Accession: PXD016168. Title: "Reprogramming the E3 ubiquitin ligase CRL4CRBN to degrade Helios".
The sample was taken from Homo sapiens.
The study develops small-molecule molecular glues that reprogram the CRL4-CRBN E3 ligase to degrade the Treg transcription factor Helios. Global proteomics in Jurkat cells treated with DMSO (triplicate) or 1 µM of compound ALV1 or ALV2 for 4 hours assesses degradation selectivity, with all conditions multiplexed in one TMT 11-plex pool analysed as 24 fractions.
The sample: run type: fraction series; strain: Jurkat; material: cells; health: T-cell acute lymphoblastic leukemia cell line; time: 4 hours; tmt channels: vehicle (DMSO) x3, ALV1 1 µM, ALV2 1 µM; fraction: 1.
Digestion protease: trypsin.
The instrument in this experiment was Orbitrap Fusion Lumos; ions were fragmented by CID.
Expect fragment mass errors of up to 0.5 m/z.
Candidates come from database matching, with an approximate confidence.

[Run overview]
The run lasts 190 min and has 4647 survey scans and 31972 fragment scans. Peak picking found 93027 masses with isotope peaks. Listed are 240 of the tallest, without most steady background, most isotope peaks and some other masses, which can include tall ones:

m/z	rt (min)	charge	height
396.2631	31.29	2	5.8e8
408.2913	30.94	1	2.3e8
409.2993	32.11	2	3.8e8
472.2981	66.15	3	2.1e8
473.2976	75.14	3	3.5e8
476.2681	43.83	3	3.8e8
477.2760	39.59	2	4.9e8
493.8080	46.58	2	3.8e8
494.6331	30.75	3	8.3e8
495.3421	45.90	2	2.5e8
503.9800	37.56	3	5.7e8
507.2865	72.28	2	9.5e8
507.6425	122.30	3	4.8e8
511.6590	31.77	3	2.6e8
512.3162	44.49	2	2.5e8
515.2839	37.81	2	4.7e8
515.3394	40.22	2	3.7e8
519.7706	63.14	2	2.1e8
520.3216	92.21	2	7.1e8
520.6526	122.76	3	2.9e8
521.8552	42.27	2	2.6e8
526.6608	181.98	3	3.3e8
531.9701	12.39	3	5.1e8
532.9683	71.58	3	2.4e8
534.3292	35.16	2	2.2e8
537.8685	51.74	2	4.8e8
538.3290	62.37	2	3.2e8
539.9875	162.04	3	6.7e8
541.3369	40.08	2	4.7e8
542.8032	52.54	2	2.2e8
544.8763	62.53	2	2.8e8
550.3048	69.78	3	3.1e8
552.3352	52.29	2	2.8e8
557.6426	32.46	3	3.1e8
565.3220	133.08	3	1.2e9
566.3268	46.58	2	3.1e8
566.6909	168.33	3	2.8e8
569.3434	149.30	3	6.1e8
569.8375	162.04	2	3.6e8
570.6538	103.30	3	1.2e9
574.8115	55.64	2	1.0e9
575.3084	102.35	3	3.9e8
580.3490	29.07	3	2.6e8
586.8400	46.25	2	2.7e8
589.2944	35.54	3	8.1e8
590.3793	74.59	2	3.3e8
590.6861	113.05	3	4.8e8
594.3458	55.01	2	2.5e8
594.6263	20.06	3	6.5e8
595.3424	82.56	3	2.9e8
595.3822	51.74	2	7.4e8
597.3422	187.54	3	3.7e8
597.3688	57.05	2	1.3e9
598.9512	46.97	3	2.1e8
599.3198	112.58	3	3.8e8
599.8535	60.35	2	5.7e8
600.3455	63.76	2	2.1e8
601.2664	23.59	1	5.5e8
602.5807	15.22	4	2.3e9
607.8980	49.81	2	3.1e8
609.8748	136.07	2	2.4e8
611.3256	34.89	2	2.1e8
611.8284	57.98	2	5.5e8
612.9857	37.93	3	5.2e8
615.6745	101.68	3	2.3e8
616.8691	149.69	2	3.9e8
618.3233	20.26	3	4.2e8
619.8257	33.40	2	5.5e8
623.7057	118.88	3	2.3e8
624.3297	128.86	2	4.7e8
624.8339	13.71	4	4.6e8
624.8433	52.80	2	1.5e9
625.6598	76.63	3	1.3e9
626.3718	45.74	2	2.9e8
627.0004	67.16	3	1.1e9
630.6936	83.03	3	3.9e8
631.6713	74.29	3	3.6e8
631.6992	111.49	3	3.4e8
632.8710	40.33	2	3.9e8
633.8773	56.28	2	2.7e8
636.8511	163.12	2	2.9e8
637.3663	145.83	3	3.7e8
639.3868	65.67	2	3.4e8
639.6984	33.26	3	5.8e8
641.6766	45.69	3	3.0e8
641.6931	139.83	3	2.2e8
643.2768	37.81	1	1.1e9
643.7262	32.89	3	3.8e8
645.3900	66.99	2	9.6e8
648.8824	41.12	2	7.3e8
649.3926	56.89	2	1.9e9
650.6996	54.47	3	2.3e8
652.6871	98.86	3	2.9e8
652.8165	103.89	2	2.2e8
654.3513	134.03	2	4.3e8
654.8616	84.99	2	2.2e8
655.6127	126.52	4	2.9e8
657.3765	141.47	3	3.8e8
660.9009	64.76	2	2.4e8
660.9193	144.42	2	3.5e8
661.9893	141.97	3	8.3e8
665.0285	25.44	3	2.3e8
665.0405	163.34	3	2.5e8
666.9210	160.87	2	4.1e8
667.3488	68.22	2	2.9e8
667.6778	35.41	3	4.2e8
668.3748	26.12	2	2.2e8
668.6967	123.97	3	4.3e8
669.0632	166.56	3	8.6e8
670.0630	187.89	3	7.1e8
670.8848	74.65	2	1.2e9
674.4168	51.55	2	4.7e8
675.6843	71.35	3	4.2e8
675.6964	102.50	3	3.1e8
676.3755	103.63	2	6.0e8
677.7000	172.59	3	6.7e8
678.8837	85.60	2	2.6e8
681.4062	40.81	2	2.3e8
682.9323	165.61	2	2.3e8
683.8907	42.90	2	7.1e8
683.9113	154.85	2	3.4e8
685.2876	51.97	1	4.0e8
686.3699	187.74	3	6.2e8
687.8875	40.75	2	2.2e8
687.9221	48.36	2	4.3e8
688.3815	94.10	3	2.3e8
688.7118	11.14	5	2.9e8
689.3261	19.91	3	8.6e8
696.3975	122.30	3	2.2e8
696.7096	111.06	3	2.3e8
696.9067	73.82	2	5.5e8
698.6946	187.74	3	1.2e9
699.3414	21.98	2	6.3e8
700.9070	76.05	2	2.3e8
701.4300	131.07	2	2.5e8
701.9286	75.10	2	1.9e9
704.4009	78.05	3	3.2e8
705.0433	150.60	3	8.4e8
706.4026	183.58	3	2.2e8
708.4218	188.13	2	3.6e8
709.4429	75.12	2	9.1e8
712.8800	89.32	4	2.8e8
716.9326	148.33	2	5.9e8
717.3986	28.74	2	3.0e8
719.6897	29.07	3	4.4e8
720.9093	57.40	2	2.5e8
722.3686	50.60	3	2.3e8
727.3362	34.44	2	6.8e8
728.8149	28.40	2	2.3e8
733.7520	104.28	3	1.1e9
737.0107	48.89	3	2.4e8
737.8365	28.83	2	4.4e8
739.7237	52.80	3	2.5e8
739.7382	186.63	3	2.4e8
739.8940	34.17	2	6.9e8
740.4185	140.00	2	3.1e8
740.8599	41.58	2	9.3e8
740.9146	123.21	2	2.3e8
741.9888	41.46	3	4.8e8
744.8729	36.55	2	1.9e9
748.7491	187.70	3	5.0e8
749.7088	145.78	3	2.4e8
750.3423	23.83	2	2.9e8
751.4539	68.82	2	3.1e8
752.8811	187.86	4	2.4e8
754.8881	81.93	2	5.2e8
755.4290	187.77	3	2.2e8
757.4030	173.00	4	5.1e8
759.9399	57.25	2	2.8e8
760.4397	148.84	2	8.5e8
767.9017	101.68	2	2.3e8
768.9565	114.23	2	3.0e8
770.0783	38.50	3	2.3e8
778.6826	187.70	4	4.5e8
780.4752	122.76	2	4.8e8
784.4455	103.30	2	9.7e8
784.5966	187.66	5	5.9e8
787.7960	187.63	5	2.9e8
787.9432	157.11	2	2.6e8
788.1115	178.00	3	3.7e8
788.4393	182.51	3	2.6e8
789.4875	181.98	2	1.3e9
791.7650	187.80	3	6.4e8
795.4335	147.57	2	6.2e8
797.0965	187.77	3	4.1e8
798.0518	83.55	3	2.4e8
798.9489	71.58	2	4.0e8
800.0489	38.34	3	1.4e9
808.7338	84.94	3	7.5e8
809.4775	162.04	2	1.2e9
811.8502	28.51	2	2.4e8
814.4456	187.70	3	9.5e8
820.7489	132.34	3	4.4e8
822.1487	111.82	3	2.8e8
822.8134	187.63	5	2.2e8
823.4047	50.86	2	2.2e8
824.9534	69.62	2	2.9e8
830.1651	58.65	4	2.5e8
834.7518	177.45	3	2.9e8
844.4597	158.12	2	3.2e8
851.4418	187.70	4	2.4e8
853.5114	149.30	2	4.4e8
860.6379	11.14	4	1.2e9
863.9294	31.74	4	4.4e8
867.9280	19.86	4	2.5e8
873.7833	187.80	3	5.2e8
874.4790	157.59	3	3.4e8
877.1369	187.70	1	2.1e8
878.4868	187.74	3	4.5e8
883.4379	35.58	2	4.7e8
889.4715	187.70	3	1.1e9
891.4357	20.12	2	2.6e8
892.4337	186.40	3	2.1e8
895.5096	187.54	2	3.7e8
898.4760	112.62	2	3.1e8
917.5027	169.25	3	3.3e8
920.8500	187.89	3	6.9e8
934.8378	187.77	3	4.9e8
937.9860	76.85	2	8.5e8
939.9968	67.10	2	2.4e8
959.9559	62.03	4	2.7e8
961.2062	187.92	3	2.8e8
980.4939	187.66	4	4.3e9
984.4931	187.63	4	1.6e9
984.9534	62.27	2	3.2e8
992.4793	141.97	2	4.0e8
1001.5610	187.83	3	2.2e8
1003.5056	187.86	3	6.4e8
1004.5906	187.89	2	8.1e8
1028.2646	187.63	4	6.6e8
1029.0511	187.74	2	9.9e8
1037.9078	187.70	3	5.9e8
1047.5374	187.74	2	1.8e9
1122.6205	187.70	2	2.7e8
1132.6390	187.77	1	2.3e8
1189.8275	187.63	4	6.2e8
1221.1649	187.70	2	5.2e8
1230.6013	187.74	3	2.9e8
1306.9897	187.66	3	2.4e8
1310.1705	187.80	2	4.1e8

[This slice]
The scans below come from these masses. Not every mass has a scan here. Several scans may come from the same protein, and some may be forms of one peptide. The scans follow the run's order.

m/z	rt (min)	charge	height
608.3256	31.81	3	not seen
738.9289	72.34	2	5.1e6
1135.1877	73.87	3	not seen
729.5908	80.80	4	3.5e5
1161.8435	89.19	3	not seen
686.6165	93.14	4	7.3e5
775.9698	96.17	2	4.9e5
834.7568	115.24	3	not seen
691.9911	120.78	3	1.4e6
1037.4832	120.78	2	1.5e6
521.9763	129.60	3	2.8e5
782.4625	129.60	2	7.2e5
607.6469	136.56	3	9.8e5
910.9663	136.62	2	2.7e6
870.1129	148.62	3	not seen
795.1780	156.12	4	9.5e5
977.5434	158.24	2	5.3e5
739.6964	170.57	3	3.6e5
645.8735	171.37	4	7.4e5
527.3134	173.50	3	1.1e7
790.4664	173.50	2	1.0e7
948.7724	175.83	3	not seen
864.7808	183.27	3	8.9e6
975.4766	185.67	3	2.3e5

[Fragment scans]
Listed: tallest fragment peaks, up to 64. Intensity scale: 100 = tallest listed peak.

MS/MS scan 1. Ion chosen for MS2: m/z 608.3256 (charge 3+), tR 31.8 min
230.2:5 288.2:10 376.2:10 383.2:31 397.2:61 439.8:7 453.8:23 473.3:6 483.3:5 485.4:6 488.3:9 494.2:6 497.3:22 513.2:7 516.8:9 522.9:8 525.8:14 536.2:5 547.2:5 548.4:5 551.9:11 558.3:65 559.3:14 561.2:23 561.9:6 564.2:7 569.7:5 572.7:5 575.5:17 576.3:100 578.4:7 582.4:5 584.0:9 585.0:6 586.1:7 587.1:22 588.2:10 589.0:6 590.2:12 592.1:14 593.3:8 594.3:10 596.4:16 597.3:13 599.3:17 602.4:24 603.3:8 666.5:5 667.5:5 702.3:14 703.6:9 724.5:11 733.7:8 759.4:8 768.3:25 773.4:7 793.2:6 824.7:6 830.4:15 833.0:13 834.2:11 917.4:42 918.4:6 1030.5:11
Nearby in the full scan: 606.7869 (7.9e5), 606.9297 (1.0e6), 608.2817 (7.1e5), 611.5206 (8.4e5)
Explained peaks: y2 +IR = 288.2 | y6 = 702.3 | y7 +A = 773.4 | y8 +G = 830.4 | y9 +S = 917.4 | y10 +L = 1030.5 | b6 = 793.2 | b6^2 = 397.2 | b7^2 +L = 453.8 | b8^2 +S = 497.3 | b9^2 +G = 525.8 | b10^2 +A = 561.2 | b14^2 = 768.3 | b8-H2O^2 = 488.3 | b9-H2O^2 = 516.8 | b14-H2O^2 = 759.4 | y9 M+1 = 918.4
Putative peptide: (+229.16)-SQGGPHLSGAVGEEIR
Confidence in the match: 99%
Protein: GRB2-related adapter protein 2 (GRAP2, O75791)

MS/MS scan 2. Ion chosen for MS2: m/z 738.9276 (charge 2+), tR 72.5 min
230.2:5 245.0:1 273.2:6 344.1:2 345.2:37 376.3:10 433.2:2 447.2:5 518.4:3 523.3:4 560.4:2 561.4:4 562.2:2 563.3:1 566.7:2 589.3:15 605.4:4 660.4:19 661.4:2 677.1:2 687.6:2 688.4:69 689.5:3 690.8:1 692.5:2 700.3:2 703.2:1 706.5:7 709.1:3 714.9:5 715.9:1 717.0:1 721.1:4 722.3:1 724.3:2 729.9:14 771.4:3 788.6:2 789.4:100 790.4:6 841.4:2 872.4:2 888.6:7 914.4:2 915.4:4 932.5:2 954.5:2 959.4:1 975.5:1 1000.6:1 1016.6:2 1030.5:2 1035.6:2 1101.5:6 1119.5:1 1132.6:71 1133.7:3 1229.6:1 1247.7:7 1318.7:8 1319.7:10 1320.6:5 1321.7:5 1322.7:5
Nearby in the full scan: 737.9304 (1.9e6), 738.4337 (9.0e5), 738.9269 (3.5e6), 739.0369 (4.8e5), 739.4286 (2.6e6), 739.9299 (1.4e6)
Explained peaks: y1 +K(+229.16) = 376.3 | y2 +A = 447.2 | y3 +A = 518.4 | y4 +S = 605.4 | y5 +S = 692.5 | y6 +P = 789.4 | y7 +V = 888.6 | y9 +PF = 1132.6 | b1 +(+229.16)-D = 345.2 | b3 +PF = 589.3 | b4 +V = 688.4 | b7 +PSS = 959.4 | b8 +A = 1030.5 | b9 +A = 1101.5 | y6-H2O = 771.4 | a3 = 561.4 | a4 = 660.4 | precursor-H2O^2 = 729.9 | b4 M+1 = 689.5 | y6 M+1 = 790.4 | y9 M+1 = 1133.7
Putative peptide: (+229.16)-DPFVPSSAAK(+229.16)
Confidence in the match: 99%
Protein: Epidermal growth factor receptor substrate 15-like 1 (EPS15L1, Q9UBC2)

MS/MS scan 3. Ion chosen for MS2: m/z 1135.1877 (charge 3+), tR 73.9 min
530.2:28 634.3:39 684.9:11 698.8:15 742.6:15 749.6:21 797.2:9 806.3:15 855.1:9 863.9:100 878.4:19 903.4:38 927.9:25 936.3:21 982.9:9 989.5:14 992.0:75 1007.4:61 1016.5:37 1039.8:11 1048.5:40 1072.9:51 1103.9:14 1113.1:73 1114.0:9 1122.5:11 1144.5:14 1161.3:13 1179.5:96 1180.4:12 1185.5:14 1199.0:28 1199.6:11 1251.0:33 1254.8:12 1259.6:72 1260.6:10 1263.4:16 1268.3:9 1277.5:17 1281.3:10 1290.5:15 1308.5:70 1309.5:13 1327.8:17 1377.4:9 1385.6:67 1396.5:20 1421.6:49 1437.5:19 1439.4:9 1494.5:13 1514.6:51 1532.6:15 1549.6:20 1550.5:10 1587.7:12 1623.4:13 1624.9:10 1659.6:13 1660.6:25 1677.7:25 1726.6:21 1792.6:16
Explained peaks: y3 +EEK(+229.16) = 634.3 | y5 +ED = 878.4 | y6 +E = 1007.4 | y7 +D = 1122.5 | y8 +G = 1179.5 | y9 +E = 1308.5 | y10 +I = 1421.6 | y11 +Q = 1549.6 | y12 +Q = 1677.7 | y13 +D = 1792.6 | y16^2 +HSQ = 1072.9 | y19^2 +IQD = 1251.0 | y22^2 +PFE = 1437.5 | y23^2 +N = 1494.5 | b3 +(+229.16)-GEN = 530.2 | b6 +PFE = 903.4 | b7 +I = 1016.5 | b8 +Q = 1144.5 | b9 +D = 1259.6 | b10 +H = 1396.5 | b10^2 = 698.8 | b12^2 +SQ = 806.3 | b13 +D = 1726.6 | b13^2 = 863.9 | b14^2 +Q = 927.9 | b15^2 +Q = 992.0 | b16^2 +I = 1048.5 | b17^2 +E = 1113.1 | b19^2 +GD = 1199.0 | b20^2 +E = 1263.4 | b22^2 +ED = 1385.6 | b24^2 +EE = 1514.6 | y6-H2O = 989.5 | y9-H2O = 1290.5 | y18-H2O^2 = 1185.5 | b15-H2O^2 = 982.9 | y8 M+1 = 1180.4 | b9 M+1 = 1260.6 | y9 M+1 = 1309.5 | y11 M+1 = 1550.5
Putative peptide: (+229.16)-GENPFEIQDHSQDQQIEGDEEDEEK(+229.16)
Confidence in the match: 99%
Protein: DBIRD complex subunit ZNF326 (ZNF326, Q5BKZ1)

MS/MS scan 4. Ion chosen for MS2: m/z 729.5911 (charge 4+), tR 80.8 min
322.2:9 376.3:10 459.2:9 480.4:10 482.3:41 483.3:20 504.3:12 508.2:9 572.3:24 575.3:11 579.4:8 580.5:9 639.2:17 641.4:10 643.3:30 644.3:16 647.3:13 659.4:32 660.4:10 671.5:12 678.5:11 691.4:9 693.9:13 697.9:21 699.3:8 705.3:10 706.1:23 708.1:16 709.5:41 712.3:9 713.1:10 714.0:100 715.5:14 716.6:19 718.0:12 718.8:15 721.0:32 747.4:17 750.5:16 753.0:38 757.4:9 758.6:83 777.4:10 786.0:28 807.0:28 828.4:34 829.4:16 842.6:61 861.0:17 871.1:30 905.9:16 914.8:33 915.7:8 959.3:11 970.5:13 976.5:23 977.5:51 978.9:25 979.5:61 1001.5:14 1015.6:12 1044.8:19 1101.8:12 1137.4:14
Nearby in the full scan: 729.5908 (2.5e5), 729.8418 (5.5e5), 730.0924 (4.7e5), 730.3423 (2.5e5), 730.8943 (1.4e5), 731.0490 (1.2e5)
Explained peaks: y3 +M(+15.99)HR = 459.2 | y4 +L = 572.3 | y5 +A = 643.3 | y5^2 = 322.2 | y7 +NA = 828.4 | y8 +M = 959.3 | y8^2 = 480.4 | y16^2 = 861.0 | y19^2 +DGH = 1015.6 | b5 = 659.4 | b8 +IND = 1001.5 | b11^2 +GHC(+57.02) = 678.5 | b13^2 +GT = 757.4 | b14^2 +G = 786.0 | b15^2 +L = 842.6 | b16^2 +G = 871.1 | b18^2 +SE = 978.9 | b19^2 +M = 1044.8 | b20^2 +N = 1101.8 | y10-H2O^2 = 579.4 | b17^2 or b25^3 = 914.8 | y5 M+1 = 644.3 | b5 M+1 = 660.4 | y7 M+1 = 829.4
Putative peptide: (+229.16)-GGSLDINDGHC(+57.02)GTGLGSEMNAALM(+15.99)HR
Confidence in the match: 99%
Protein: GRB2-related adapter protein 2 (GRAP2, O75791)

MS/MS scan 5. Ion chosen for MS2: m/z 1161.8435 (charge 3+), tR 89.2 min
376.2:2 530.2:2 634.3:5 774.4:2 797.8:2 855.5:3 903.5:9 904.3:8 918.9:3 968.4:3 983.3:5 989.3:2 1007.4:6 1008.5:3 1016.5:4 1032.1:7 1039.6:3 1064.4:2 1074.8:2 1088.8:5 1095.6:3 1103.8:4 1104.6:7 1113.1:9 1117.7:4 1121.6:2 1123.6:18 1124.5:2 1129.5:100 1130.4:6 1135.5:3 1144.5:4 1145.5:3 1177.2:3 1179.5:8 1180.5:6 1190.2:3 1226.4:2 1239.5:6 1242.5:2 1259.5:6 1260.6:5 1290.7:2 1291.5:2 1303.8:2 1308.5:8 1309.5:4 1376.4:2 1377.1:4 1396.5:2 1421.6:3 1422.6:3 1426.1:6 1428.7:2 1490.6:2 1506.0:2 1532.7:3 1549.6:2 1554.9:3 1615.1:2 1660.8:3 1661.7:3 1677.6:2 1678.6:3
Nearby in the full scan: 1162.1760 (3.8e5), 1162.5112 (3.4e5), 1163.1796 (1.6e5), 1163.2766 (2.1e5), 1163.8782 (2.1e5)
Relative to scan 3, the neutral mass is about 79.97 Da heavier. Shared peaks include scan 3's b9, b10, y3, y6, y8, y9, y10 and y11. Shifted by that mass, divided by the ion's charge: that scan's b15^2 to 1032.1, y16^2 to 1113.1.
Explained peaks: y3 +EEK(+229.16) = 634.3 | y6 +EED = 1007.4 | y8 +GD = 1179.5 | y9 +E = 1308.5 | y10 +I = 1421.6 | y11 +Q = 1549.6 | y16^2 = 1113.1 | b3 +(+229.16)-GEN = 530.2 | b5 +PF = 774.4 | b6 +E = 903.5 | b7 +I = 1016.5 | b8 +Q = 1144.5 | b9 +D = 1259.5 | b10 +H = 1396.5 | b15^2 = 1032.1 | y11-NH3 = 1532.7 | y22-H3PO4^2 = 1428.7 | b14-H3PO4^2 = 918.9 | b16-H3PO4^2 = 1039.6 | b19-H3PO4^2 = 1190.2 | precursor-H3PO4^3 = 1129.5 | y6 M+1 = 1008.5 | b8 M+1 = 1145.5 | y8 M+1 = 1180.5 | b9 M+1 = 1260.6 | y9 M+1 = 1309.5 | y10 M+1 = 1422.6
Putative peptide: (+229.16)-GENPFEIQDHS(+79.97)QDQQIEGDEEDEEK(+229.16)
Confidence in the match: 95%
Protein: DBIRD complex subunit ZNF326 (ZNF326, Q5BKZ1)

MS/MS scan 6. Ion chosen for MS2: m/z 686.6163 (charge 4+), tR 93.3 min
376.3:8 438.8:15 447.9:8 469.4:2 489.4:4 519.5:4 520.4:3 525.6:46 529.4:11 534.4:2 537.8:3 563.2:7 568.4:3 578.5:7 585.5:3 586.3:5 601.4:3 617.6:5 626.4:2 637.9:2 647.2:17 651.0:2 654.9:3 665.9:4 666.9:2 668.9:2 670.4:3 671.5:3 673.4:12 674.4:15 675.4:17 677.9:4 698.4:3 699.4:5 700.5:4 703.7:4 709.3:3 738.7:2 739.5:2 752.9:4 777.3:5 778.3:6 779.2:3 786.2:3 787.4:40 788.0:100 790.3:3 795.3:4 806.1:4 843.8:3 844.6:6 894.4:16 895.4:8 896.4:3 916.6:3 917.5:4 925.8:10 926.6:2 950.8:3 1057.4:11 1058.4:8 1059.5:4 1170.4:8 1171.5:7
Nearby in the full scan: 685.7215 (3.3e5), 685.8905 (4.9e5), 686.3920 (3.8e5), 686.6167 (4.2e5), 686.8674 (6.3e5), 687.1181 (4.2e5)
Explained peaks: y1 +K(+229.16) = 376.3 | y2 +L = 489.4 | y3 +H = 626.4 | y9^2 = 647.2 | y12^2 +PAL = 787.4 | y12^3 = 525.6 | y14^2 +YI = 925.8 | b5 = 795.3 | b6 +V = 894.4 | b7 +Y = 1057.4 | b7^2 = 529.4 | b8 +I = 1170.4 | b5-H2O = 777.3 | b6 M+1 = 895.4 | b7 M+1 = 1058.4 | b8 M+1 = 1171.5
Putative peptide: (+229.16)-C(+57.02)SAC(+57.02)SVYIPALHSSVQQHLK(+229.16)
Confidence in the match: 99%
Protein: DBIRD complex subunit ZNF326 (ZNF326, Q5BKZ1)

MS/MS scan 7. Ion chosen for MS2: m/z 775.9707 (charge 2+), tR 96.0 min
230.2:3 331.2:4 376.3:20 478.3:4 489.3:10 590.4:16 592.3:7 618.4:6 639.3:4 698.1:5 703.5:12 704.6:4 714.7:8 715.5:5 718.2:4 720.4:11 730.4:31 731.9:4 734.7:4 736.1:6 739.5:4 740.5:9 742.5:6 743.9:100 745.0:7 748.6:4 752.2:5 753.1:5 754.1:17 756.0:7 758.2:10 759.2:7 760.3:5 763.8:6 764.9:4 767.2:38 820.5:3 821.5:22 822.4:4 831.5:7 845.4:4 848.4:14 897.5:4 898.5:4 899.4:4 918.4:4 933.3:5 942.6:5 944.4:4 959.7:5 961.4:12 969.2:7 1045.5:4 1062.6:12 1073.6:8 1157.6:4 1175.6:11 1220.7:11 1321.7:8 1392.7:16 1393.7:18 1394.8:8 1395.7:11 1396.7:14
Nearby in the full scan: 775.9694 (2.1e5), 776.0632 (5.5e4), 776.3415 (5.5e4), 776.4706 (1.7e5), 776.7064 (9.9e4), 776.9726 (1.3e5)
Explained peaks: y1 +K(+229.16) = 376.3 | y2 +L = 489.3 | y3 +T = 590.4 | y4 +L = 703.5 | y6 +QQ = 959.7 | y7 +N = 1073.6 | y8 +F = 1220.7 | b1 +(+229.16)-T = 331.2 | b2 +F = 478.3 | b3 +N = 592.3 | b4 +Q = 720.4 | b5 +Q = 848.4 | b6 +L = 961.4 | b7 +T = 1062.6 | b8 +L = 1175.6 | y6-NH3 = 942.6 | b6-NH3 = 944.4 | b7-NH3 = 1045.5 | b8-H2O = 1157.6 | a5 = 820.5 | precursor-H2O^2 = 767.2 | y4 M+1 = 704.6
Putative peptide: (+229.16)-TFNQQLTLK(+229.16)
Confidence in the match: 99%
Protein: Zinc finger protein 761 (ZNF761, Q86XN6)

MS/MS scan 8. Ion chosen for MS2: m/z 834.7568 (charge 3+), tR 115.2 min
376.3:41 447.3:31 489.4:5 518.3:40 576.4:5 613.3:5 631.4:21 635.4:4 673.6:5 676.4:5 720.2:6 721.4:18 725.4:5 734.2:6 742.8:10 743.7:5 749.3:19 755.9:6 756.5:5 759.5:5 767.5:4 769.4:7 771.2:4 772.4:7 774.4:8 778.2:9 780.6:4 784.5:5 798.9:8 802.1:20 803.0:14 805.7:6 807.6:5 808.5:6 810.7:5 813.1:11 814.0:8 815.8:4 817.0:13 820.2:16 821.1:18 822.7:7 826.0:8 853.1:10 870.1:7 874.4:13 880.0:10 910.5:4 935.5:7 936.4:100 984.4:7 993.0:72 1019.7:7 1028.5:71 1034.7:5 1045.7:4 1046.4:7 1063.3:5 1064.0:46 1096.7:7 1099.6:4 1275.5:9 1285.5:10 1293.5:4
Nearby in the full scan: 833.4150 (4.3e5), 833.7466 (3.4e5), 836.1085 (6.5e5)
Explained peaks: y1 +K(+229.16) = 376.3 | y2 +A = 447.3 | y3 +A = 518.3 | y4 +I = 631.4 | b5 = 759.5 | b6 +D = 874.4 | b8 +PQ = 1099.6 | b9 +W = 1285.5 | b12^2 +SEE = 815.8 | b13^2 +Q = 880.0 | b14^2 +L = 936.4 | b15^2 +I = 993.0 | b16^2 +A = 1028.5 | b17^2 +A = 1064.0
Putative peptide: (+229.16)-DDANNDPQWSEEQLIAAK(+229.16)
Confidence in the match: 90%
Protein: Bifunctional phosphoribosylaminoimidazole carboxylase/phosphoribosylaminoimidazole succinocarboxamide synthetase (PAICS, P22234)

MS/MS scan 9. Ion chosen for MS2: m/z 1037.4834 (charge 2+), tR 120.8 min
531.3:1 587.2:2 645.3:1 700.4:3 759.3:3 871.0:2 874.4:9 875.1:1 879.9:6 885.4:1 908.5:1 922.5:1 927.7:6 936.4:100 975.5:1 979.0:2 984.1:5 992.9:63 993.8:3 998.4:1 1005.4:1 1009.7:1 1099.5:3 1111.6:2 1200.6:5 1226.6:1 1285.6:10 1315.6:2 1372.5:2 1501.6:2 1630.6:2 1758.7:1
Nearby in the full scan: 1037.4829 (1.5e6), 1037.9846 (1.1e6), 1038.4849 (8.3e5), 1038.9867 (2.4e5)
Against scan 8, the neutral mass is about 428.30 Da lighter. Shared peaks include that scan's b5, b6, b8 and b9.
Explained peaks: y10 = 1200.6 | b3 +(+229.16)-DDA = 531.3 | b4 +N = 645.3 | b5 +N = 759.3 | b6 +D = 874.4 | b8 +PQ = 1099.5 | b9 +W = 1285.6 | b10 +S = 1372.5 | b11 +E = 1501.6 | b13 +EQ = 1758.7
Putative peptide: (+229.16)-DDANNDPQWSEEQLIA
Confidence in the match: 90%
Protein: Bifunctional phosphoribosylaminoimidazole carboxylase/phosphoribosylaminoimidazole succinocarboxamide synthetase (PAICS, P22234)

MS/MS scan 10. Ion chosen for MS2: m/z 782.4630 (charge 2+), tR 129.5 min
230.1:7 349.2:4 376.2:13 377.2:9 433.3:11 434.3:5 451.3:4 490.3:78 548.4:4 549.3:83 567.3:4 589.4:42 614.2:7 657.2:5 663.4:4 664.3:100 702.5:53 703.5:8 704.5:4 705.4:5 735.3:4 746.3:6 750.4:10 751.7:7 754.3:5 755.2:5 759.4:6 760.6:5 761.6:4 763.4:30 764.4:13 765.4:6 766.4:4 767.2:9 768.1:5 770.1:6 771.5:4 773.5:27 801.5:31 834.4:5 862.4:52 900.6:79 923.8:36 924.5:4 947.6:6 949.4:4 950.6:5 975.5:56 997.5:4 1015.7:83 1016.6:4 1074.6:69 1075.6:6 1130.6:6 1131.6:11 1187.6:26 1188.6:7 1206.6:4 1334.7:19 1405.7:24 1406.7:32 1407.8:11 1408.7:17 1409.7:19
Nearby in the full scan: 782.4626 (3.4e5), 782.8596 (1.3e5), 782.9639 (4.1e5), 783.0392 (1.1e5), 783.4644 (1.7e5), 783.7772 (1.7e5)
Explained peaks: y1 +K(+229.16) = 376.2 | y2 +G = 433.3 | y3 +G = 490.3 | y4 +V = 589.4 | y5 +L = 702.5 | y6 +V = 801.5 | y7 +V = 900.6 | y8 +D = 1015.7 | y9 +D = 1130.6 | y10 +G = 1187.6 | b1 +(+229.16)-F = 377.2 | b2 +G = 434.3 | b3 +D = 549.3 | b4 +D = 664.3 | b5 +V = 763.4 | b6 +V = 862.4 | b7 +L = 975.5 | b8 +V = 1074.6 | b9 +G = 1131.6 | b10 +G = 1188.6 | y8-H2O = 997.5 | b5-NH3 = 746.3 | a1 = 349.2 | a6 = 834.4 | a7 = 947.6 | precursor-H2O^2 = 773.5 | y5 M+1 = 703.5 | b5 M+1 = 764.4 | y8 M+1 = 1016.6 | b8 M+1 = 1075.6
Putative peptide: (+229.16)-FGDDVVLVGGK(+229.16)
Confidence in the match: 99%
Protein: Eukaryotic translation initiation factor 2-alpha kinase 3 (EIF2AK3, Q9NZJ5)

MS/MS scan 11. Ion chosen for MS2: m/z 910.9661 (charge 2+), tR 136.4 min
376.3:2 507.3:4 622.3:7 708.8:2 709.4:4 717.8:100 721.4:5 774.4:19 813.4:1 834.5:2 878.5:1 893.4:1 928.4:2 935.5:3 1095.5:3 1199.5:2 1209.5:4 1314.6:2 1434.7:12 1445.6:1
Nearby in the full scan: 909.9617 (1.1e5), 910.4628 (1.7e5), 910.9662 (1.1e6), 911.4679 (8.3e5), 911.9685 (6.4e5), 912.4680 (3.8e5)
Explained peaks: y1 +K(+229.16) = 376.3 | y2 +M = 507.3 | y3 +D = 622.3 | y4 +V = 721.4 | y5 +L = 834.5 | y6 +T = 935.5 | y7 +C(+57.02) = 1095.5 | y8 +N = 1209.5 | y10 +PQ = 1434.7 | y10^2 = 717.8 | y11^2 +L = 774.4 | b10 = 1199.5 | b11 +D = 1314.6 | b12 +M = 1445.6 | y10-H2O^2 = 708.8
Putative peptide: SWLPQNC(+57.02)TLVDMK(+229.16)
Confidence in the match: 99%
Protein: Bifunctional phosphoribosylaminoimidazole carboxylase/phosphoribosylaminoimidazole succinocarboxamide synthetase (PAICS, P22234)

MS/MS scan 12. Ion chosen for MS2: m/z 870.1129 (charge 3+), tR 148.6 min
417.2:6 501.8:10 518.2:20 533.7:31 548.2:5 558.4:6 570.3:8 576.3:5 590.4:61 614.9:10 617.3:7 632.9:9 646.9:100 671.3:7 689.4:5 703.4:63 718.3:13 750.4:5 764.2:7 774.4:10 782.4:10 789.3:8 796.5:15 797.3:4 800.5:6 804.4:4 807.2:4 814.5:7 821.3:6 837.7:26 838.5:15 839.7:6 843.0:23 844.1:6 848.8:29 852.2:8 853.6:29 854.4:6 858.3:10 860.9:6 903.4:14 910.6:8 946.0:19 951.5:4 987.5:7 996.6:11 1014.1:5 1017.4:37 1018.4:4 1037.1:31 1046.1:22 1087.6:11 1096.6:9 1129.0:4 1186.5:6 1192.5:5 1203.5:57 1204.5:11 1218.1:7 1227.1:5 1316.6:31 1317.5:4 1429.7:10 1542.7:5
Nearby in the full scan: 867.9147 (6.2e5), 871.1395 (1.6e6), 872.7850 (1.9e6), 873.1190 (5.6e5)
Explained peaks: y3 +TC(+57.02)H = 417.2 | y4 +T = 518.2 | y5 +V = 617.3 | y6 +T = 718.3 | y7 +A = 789.3 | y8 +N = 903.4 | y9 +N = 1017.4 | y10 +W = 1203.5 | y11 +L = 1316.6 | y12 +L = 1429.7 | y13 +L = 1542.7 | b4 = 570.3 | b6 +PM(+15.99) = 814.5 | b7 +H = 951.5 | b8^2 +D = 533.7 | b9^2 +L = 590.4 | b10^2 +L = 646.9 | b11^2 +L = 703.4 | b13^2 +WN = 853.6 | b14^2 +N = 910.6 | b15^2 +A = 946.0 | b16^2 +T = 996.6 | b17^2 +V = 1046.1 | b18^2 +T = 1096.6 | b20^2 +TC(+57.02) = 1227.1 | y10-NH3 = 1186.5 | b16-H2O^2 = 987.5 | b17-H2O^2 = 1037.1 | b18-H2O^2 = 1087.6 | b20-H2O^2 = 1218.1 | b12^2 or b6-H2O = 796.5 | y9 M+1 = 1018.4 | y10 M+1 = 1204.5 | y11 M+1 = 1317.5
Putative peptide: (+229.16)-IVGAPM(+15.99)HDLLLWNNATVTTC(+57.02)H
Confidence in the match: 99%
Protein: C-1-tetrahydrofolate synthase, cytoplasmic (MTHFD1, P11586)

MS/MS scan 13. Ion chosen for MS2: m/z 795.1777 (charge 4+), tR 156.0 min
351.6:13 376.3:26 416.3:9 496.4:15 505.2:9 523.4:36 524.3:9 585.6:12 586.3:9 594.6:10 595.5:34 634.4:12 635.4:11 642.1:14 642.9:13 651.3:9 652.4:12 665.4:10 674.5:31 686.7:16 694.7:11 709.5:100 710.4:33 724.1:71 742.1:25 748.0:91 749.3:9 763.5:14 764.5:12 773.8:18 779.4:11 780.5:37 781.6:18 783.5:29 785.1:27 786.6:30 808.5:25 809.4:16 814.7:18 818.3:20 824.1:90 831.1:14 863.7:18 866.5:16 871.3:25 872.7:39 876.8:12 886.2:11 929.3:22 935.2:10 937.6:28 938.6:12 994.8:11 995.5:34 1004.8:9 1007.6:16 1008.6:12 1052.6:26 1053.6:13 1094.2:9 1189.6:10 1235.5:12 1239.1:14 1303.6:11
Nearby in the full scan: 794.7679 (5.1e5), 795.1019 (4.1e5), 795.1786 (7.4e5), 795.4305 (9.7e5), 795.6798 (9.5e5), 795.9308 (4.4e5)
Explained peaks: y1 +K(+229.16) = 376.3 | y2 +F = 523.4 | y3 +W = 709.5 | y4 +V = 808.5 | y5 +E = 937.6 | y6 +D = 1052.6 | y8 +NH = 1303.6 | y8^2 = 652.4 | y12^2 = 866.5 | y17^2 = 1094.2 | y19^2 +EC(+57.02) = 1239.1 | b3^2 +(+229.16)-K(+229.16)DE = 416.3 | b4^2 +C(+57.02) = 496.4 | b9^2 = 724.1 | b10^2 +I = 780.5 | b11^2 +T = 831.1 | b16^3 = 748.0 | b18^2 +EV = 1235.5 | b18^3 = 824.1 | b12-H2O^2 = 872.7 | a2 = 674.5 | b6^2 or y7^2 = 595.5 | y7 or b6 = 1189.6 | y2 M+1 = 524.3 | y3 M+1 = 710.4 | y4 M+1 = 809.4 | y5 M+1 = 938.6 | y6 M+1 = 1053.6
Putative peptide: (+229.16)-K(+229.16)DEC(+57.02)PTSAVITTINHDEVWFK(+229.16)
Confidence in the match: 99%
Protein: Breast cancer metastasis-suppressor 1-like protein (BRMS1L, Q5PSV4)

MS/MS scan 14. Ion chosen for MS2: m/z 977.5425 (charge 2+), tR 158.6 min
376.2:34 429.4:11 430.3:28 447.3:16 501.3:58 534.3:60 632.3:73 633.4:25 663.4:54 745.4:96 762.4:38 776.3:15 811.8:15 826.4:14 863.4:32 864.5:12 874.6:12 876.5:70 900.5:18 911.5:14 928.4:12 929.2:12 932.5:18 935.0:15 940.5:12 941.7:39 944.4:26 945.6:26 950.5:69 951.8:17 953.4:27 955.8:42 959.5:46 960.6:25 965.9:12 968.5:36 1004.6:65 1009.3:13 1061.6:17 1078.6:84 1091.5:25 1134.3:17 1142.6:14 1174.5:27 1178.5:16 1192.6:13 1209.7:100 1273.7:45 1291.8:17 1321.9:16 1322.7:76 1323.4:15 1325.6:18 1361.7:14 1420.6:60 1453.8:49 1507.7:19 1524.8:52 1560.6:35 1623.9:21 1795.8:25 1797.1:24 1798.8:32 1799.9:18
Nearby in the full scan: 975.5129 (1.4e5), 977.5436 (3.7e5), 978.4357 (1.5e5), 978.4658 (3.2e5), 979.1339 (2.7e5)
Explained peaks: y1 +K(+229.16) = 376.2 | y2 +A = 447.3 | y3 +S = 534.3 | y4 +E = 663.4 | y5 +V = 762.4 | y6 +T = 863.4 | y7 +S = 950.5 | y8 +Q = 1078.6 | y9 +M = 1209.7 | y10 +L = 1322.7 | y11 +M = 1453.8 | y12 +A = 1524.8 | y13 +V = 1623.9 | b2 +(+229.16)-TV = 430.3 | b3 +A = 501.3 | b4 +M = 632.3 | b5 +L = 745.4 | b6 +M = 876.5 | b7 +Q = 1004.6 | b8 +S = 1091.5 | b10 +TV = 1291.8 | b11 +E = 1420.6 | b12 +S = 1507.7 | y2-H2O = 429.4 | y7-H2O = 932.5 | y8-NH3 = 1061.6 | b9-H2O = 1174.5 | b10-H2O = 1273.7 | b9 or y9-NH3 = 1192.6 | precursor-H2O^2 = 968.5 | b4 M+1 = 633.4 | y6 M+1 = 864.5
Putative peptide: (+229.16)-TVAMLMQSTVESAK(+229.16)
Confidence in the match: 99%
Protein: C-1-tetrahydrofolate synthase, cytoplasmic (MTHFD1, P11586)

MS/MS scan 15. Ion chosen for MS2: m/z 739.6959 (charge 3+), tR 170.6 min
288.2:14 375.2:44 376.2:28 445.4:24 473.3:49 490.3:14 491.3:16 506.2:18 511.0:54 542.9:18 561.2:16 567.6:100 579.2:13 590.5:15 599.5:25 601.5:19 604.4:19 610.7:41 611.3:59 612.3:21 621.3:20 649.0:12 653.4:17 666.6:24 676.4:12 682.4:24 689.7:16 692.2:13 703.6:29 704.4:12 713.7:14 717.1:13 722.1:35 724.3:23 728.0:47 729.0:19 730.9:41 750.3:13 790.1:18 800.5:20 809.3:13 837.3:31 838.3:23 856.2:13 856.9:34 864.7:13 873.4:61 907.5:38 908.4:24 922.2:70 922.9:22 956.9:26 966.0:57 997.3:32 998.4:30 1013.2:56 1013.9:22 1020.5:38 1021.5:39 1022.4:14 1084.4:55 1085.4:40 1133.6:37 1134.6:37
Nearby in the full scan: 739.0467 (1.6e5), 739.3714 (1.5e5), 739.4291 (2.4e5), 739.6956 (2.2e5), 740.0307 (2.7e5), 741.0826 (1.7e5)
Explained peaks: y2 +IR = 288.2 | y3 +S = 375.2 | y4 +M = 506.2 | y5 +D = 621.3 | y6 +E = 750.3 | y7 +S = 837.3 | y8 +C(+57.02) = 997.3 | y9 +S = 1084.4 | y9^2 = 542.9 | y10^2 +L = 599.5 | y13^2 +SGL = 728.0 | y16^2 +ADS = 864.7 | b2 +(+229.16)-FL = 490.3 | b3 +A = 561.2 | b4 +D = 676.4 | b7 +SSG = 907.5 | b8 +L = 1020.5 | b9 +L = 1133.6 | b9^2 = 567.6 | b10^2 +S = 610.7 | b15^2 = 922.2 | b13-H2O^2 = 790.1 | b7 M+1 = 908.4 | y9 M+1 = 1085.4
Putative peptide: (+229.16)-FLADSSGLLSC(+57.02)SEDMSIR
Confidence in the match: 99%
Protein: TAF5-like RNA polymerase II p300/CBP-associated factor-associated factor 65 kDa subunit 5L (TAF5L, O75529)

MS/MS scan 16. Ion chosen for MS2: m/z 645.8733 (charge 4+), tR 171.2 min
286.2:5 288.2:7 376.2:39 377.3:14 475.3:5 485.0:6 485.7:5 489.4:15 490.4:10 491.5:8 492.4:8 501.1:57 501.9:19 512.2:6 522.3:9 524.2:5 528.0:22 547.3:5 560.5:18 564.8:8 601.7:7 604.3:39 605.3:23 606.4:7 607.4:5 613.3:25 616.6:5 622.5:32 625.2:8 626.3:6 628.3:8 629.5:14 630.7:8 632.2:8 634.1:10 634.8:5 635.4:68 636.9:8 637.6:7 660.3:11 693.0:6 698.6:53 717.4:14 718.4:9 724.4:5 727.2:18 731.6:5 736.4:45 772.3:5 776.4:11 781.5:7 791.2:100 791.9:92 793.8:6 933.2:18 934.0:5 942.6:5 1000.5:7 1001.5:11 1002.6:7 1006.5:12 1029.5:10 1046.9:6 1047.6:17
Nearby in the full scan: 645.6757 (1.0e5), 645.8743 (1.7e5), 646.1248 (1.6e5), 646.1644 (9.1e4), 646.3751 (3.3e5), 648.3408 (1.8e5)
Explained peaks: y1 +K(+229.16) = 376.2 | y2 +L = 489.4 | y3 +D = 604.3 | y4 +L = 717.4 | y6 +PW = 1000.5 | y6^2 = 501.1 | y7^2 +Q = 564.8 | y15^2 = 1029.5 | b10^2 = 727.2 | b11^2 +Q = 791.2 | y1 M+1 = 377.3
Putative peptide: (+229.16)-HRPSLLLENYQPWLDLK(+229.16)
Confidence in the match: 99%
Protein: Sorting nexin-14 (SNX14, Q9Y5W7)

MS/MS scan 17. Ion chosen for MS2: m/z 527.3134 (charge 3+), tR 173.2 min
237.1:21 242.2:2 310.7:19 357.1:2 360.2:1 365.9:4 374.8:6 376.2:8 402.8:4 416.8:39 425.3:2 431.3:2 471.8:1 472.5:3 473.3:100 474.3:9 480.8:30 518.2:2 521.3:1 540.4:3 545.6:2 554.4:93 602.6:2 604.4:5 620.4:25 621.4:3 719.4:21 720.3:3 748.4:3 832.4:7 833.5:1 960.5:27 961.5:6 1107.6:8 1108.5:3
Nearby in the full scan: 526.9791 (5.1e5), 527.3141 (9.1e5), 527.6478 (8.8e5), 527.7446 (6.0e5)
Explained peaks: y1 +K(+229.16) = 376.2 | y2 +P = 473.3 | y2^2 = 237.1 | y3 +F = 620.4 | y3^2 = 310.7 | y4 +Q = 748.4 | y4^2 = 374.8 | b3 +(+229.16)-NFI = 604.4 | b4 +D = 719.4 | b5 +I = 832.4 | b5^2 = 416.8 | b6 +Q = 960.5 | b6^2 = 480.8 | b7 +F = 1107.6 | b7^2 = 554.4 | y3 M+1 = 621.4 | b4 M+1 = 720.3 | b5 M+1 = 833.5 | b6 M+1 = 961.5 | b7 M+1 = 1108.5
Putative peptide: (+229.16)-NFIDIQFPK(+229.16)
Confidence in the match: 99%
Protein: GRB2-related adapter protein 2 (GRAP2, O75791)

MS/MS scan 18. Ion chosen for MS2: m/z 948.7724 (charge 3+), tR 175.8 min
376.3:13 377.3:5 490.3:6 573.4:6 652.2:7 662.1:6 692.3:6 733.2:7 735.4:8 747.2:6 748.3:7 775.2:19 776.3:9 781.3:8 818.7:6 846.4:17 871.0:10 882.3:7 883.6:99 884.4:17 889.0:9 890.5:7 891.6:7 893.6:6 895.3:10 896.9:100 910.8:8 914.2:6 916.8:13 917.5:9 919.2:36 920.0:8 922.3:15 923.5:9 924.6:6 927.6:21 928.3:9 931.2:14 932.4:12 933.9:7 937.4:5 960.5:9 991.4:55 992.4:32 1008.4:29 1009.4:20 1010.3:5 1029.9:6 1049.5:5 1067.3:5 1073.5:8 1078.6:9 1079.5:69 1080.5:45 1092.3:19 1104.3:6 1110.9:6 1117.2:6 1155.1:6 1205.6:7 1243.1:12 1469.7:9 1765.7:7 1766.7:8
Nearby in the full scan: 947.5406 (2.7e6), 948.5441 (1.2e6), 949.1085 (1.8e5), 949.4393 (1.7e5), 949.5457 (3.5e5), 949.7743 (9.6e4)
Explained peaks: y4 = 652.2 | y5 +E = 781.3 | y7 +PI = 991.4 | y8 +I = 1104.3 | y13 = 1765.7 | y13^2 = 883.6 | y14^2 +A = 919.2 | b5 = 748.3 | b6 +F = 895.3 | b7 +I = 1008.4 | b8 +A = 1079.5 | b13^2 = 871.0 | b14^2 +I = 927.6 | y7 M+1 = 992.4 | b7 M+1 = 1009.4 | b8 M+1 = 1080.5 | y13 M+1 = 1766.7
Putative peptide: (+229.16)-C(+57.02)GETAFIAPQC(+57.02)EM(+15.99)IPIEW(+31.99)VC(+57.02)R
Confidence in the match: 40%
Protein: Bifunctional phosphoribosylaminoimidazole carboxylase/phosphoribosylaminoimidazole succinocarboxamide synthetase (PAICS, P22234), if the peptide is right

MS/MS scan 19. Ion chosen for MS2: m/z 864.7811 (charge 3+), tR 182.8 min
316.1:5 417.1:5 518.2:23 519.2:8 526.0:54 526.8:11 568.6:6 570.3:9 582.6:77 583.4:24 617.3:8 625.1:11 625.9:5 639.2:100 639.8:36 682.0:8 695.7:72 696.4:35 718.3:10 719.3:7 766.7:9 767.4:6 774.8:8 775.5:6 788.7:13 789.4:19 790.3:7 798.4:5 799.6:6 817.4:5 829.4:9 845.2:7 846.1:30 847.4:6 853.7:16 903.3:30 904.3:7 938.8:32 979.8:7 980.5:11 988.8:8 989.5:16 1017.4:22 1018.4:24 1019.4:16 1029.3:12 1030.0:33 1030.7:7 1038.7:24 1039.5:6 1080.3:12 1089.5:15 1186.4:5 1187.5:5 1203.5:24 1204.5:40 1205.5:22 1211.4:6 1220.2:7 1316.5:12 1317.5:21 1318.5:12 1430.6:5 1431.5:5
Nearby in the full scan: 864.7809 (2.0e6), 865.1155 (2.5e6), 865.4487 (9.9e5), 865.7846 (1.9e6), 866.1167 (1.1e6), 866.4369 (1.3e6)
Against scan 12, this peptide measures about 16.00 Da lighter. Recurring here: scan 12's y4, y5, y6, y7, y8, y9, y10 and y11. Moved by the same mass, divided by the ion's charge: that scan's b6 to 798.4, b8^2 to 526.0, b9^2 to 582.6, b10^2 to 639.2, b11^2 to 695.7.
Explained peaks: y2 +C(+57.02)H = 316.1 | y3 +T = 417.1 | y4 +T = 518.2 | y5 +V = 617.3 | y6 +T = 718.3 | y7 +A = 789.4 | y8 +N = 903.3 | y9 +N = 1017.4 | y10 +W = 1203.5 | y11 +L = 1316.5 | y14^2 +DLL = 829.4 | b4 = 570.3 | b6 +PM = 798.4 | b8^2 +HD = 526.0 | b9^2 +L = 582.6 | b10^2 +L = 639.2 | b11^2 +L = 695.7 | b12^2 +W = 788.7 | y10-NH3 = 1186.4 | y4 M+1 = 519.2 | y7 M+1 = 790.3 | y8 M+1 = 904.3
Putative peptide: (+229.16)-IVGAPMHDLLLWNNATVTTC(+57.02)H
Confidence in the match: 99%
Protein: C-1-tetrahydrofolate synthase, cytoplasmic (MTHFD1, P11586)

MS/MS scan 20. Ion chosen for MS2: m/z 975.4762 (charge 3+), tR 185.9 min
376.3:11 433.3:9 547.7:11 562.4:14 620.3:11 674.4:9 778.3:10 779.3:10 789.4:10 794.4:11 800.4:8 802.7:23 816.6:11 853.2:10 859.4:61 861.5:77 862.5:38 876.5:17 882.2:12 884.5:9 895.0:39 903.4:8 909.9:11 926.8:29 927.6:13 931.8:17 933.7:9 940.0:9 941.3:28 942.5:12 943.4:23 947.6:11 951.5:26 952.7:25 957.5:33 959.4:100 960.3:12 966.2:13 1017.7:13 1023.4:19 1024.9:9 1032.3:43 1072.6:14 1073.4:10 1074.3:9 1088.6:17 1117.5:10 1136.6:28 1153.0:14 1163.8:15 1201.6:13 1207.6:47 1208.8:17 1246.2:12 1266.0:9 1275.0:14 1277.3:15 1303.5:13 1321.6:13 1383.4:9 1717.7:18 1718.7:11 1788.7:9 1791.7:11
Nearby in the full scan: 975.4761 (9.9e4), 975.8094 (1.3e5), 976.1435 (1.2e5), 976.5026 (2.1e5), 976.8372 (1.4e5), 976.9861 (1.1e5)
Explained peaks: y4 = 620.3 | y7 +PIE = 959.4 | y8 +I = 1072.6 | y13 = 1717.7 | y13^2 = 859.4 | y14 +A = 1788.7 | y14^2 = 895.0 | y15^2 +I = 951.5 | y16^2 +F = 1024.9 | b6 = 876.5 | b8 +FI = 1136.6 | b9 +A = 1207.6 | b13^2 = 861.5 | b14^2 +M = 926.8 | b16^2 +IP = 1032.3 | b17^2 +I = 1088.6 | b18^2 +E = 1153.0 | b19^2 +W = 1246.2 | y7 M+1 = 960.3 | b9 M+1 = 1208.8 | y13 M+1 = 1718.7
Putative peptide: K(+229.16)C(+57.02)GETAFIAPQC(+57.02)EMIPIEWVC(+57.02)R
Confidence in the match: 98%
Protein: Bifunctional phosphoribosylaminoimidazole carboxylase/phosphoribosylaminoimidazole succinocarboxamide synthetase (PAICS, P22234)

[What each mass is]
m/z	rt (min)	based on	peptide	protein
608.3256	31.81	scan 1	(+229.16)-SQGGPHLSGAVGEEIR	GRAP2
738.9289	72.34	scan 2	(+229.16)-DPFVPSSAAK(+229.16)	EPS15L1
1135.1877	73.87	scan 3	(+229.16)-GENPFEIQDHSQDQQIEGDEEDEEK(+229.16)	ZNF326
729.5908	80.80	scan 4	(+229.16)-GGSLDINDGHC(+57.02)GTGLGSEMNAALM(+15.99)HR	GRAP2
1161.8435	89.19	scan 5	(+229.16)-GENPFEIQDHS(+79.97)QDQQIEGDEEDEEK(+229.16)	ZNF326
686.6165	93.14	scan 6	(+229.16)-C(+57.02)SAC(+57.02)SVYIPALHSSVQQHLK(+229.16)	ZNF326
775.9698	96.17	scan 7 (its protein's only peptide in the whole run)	(+229.16)-TFNQQLTLK(+229.16)	ZNF761 (rests on one peptide)
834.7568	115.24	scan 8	(+229.16)-DDANNDPQWSEEQLIAAK(+229.16)	PAICS
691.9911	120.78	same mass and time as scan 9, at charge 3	(+229.16)-DDANNDPQWSEEQLIA	PAICS
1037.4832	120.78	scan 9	(+229.16)-DDANNDPQWSEEQLIA	PAICS
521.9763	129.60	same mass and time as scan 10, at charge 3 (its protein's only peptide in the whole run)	(+229.16)-FGDDVVLVGGK(+229.16)	EIF2AK3 (rests on one peptide)
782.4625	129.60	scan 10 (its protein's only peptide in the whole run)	(+229.16)-FGDDVVLVGGK(+229.16)	EIF2AK3 (rests on one peptide)
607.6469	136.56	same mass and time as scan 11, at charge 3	SWLPQNC(+57.02)TLVDMK(+229.16)	PAICS
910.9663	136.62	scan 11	SWLPQNC(+57.02)TLVDMK(+229.16)	PAICS
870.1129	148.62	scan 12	(+229.16)-IVGAPM(+15.99)HDLLLWNNATVTTC(+57.02)H	MTHFD1
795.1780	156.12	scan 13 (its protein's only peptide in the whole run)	(+229.16)-K(+229.16)DEC(+57.02)PTSAVITTINHDEVWFK(+229.16)	BRMS1L (rests on one peptide)
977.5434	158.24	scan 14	(+229.16)-TVAMLMQSTVESAK(+229.16)	MTHFD1
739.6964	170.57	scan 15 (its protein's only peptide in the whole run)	(+229.16)-FLADSSGLLSC(+57.02)SEDMSIR	TAF5L (rests on one peptide)
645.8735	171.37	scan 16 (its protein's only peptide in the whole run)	(+229.16)-HRPSLLLENYQPWLDLK(+229.16)	SNX14 (rests on one peptide)
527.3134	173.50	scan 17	(+229.16)-NFIDIQFPK(+229.16)	GRAP2
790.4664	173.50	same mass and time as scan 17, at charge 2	(+229.16)-NFIDIQFPK(+229.16)	GRAP2
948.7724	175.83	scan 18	(+229.16)-C(+57.02)GETAFIAPQC(+57.02)EM(+15.99)IPIEW(+31.99)VC(+57.02)R (only a guess)	PAICS, if the peptide is right
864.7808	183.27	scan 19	(+229.16)-IVGAPMHDLLLWNNATVTTC(+57.02)H	MTHFD1
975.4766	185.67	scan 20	K(+229.16)C(+57.02)GETAFIAPQC(+57.02)EMIPIEWVC(+57.02)R	PAICS

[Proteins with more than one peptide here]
- Scans 1, 4 and 17: 3 peptides of GRB2-related adapter protein 2 (GRAP2, O75791). These scans cover residues 49-57, 164-179 and 234-259 of its 330 residues.
- Scans 3, 5 and 6: 2 peptides of DBIRD complex subunit ZNF326 (ZNF326, Q5BKZ1). These scans cover residues 407-426 and 468-492 of its 582 residues.
- Scans 8, 9, 11 and 20: 4 peptides of Bifunctional phosphoribosylaminoimidazole carboxylase/phosphoribosylaminoimidazole succinocarboxamide synthetase (PAICS, P22234). These scans cover residues 80-101, 132-149 and 179-191 of its 425 residues. Scan 18 may belong here too.
- Scans 12, 14 and 19: 2 peptides of C-1-tetrahydrofolate synthase, cytoplasmic (MTHFD1, P11586). These scans cover residues 176-196 and 279-292 of its 935 residues.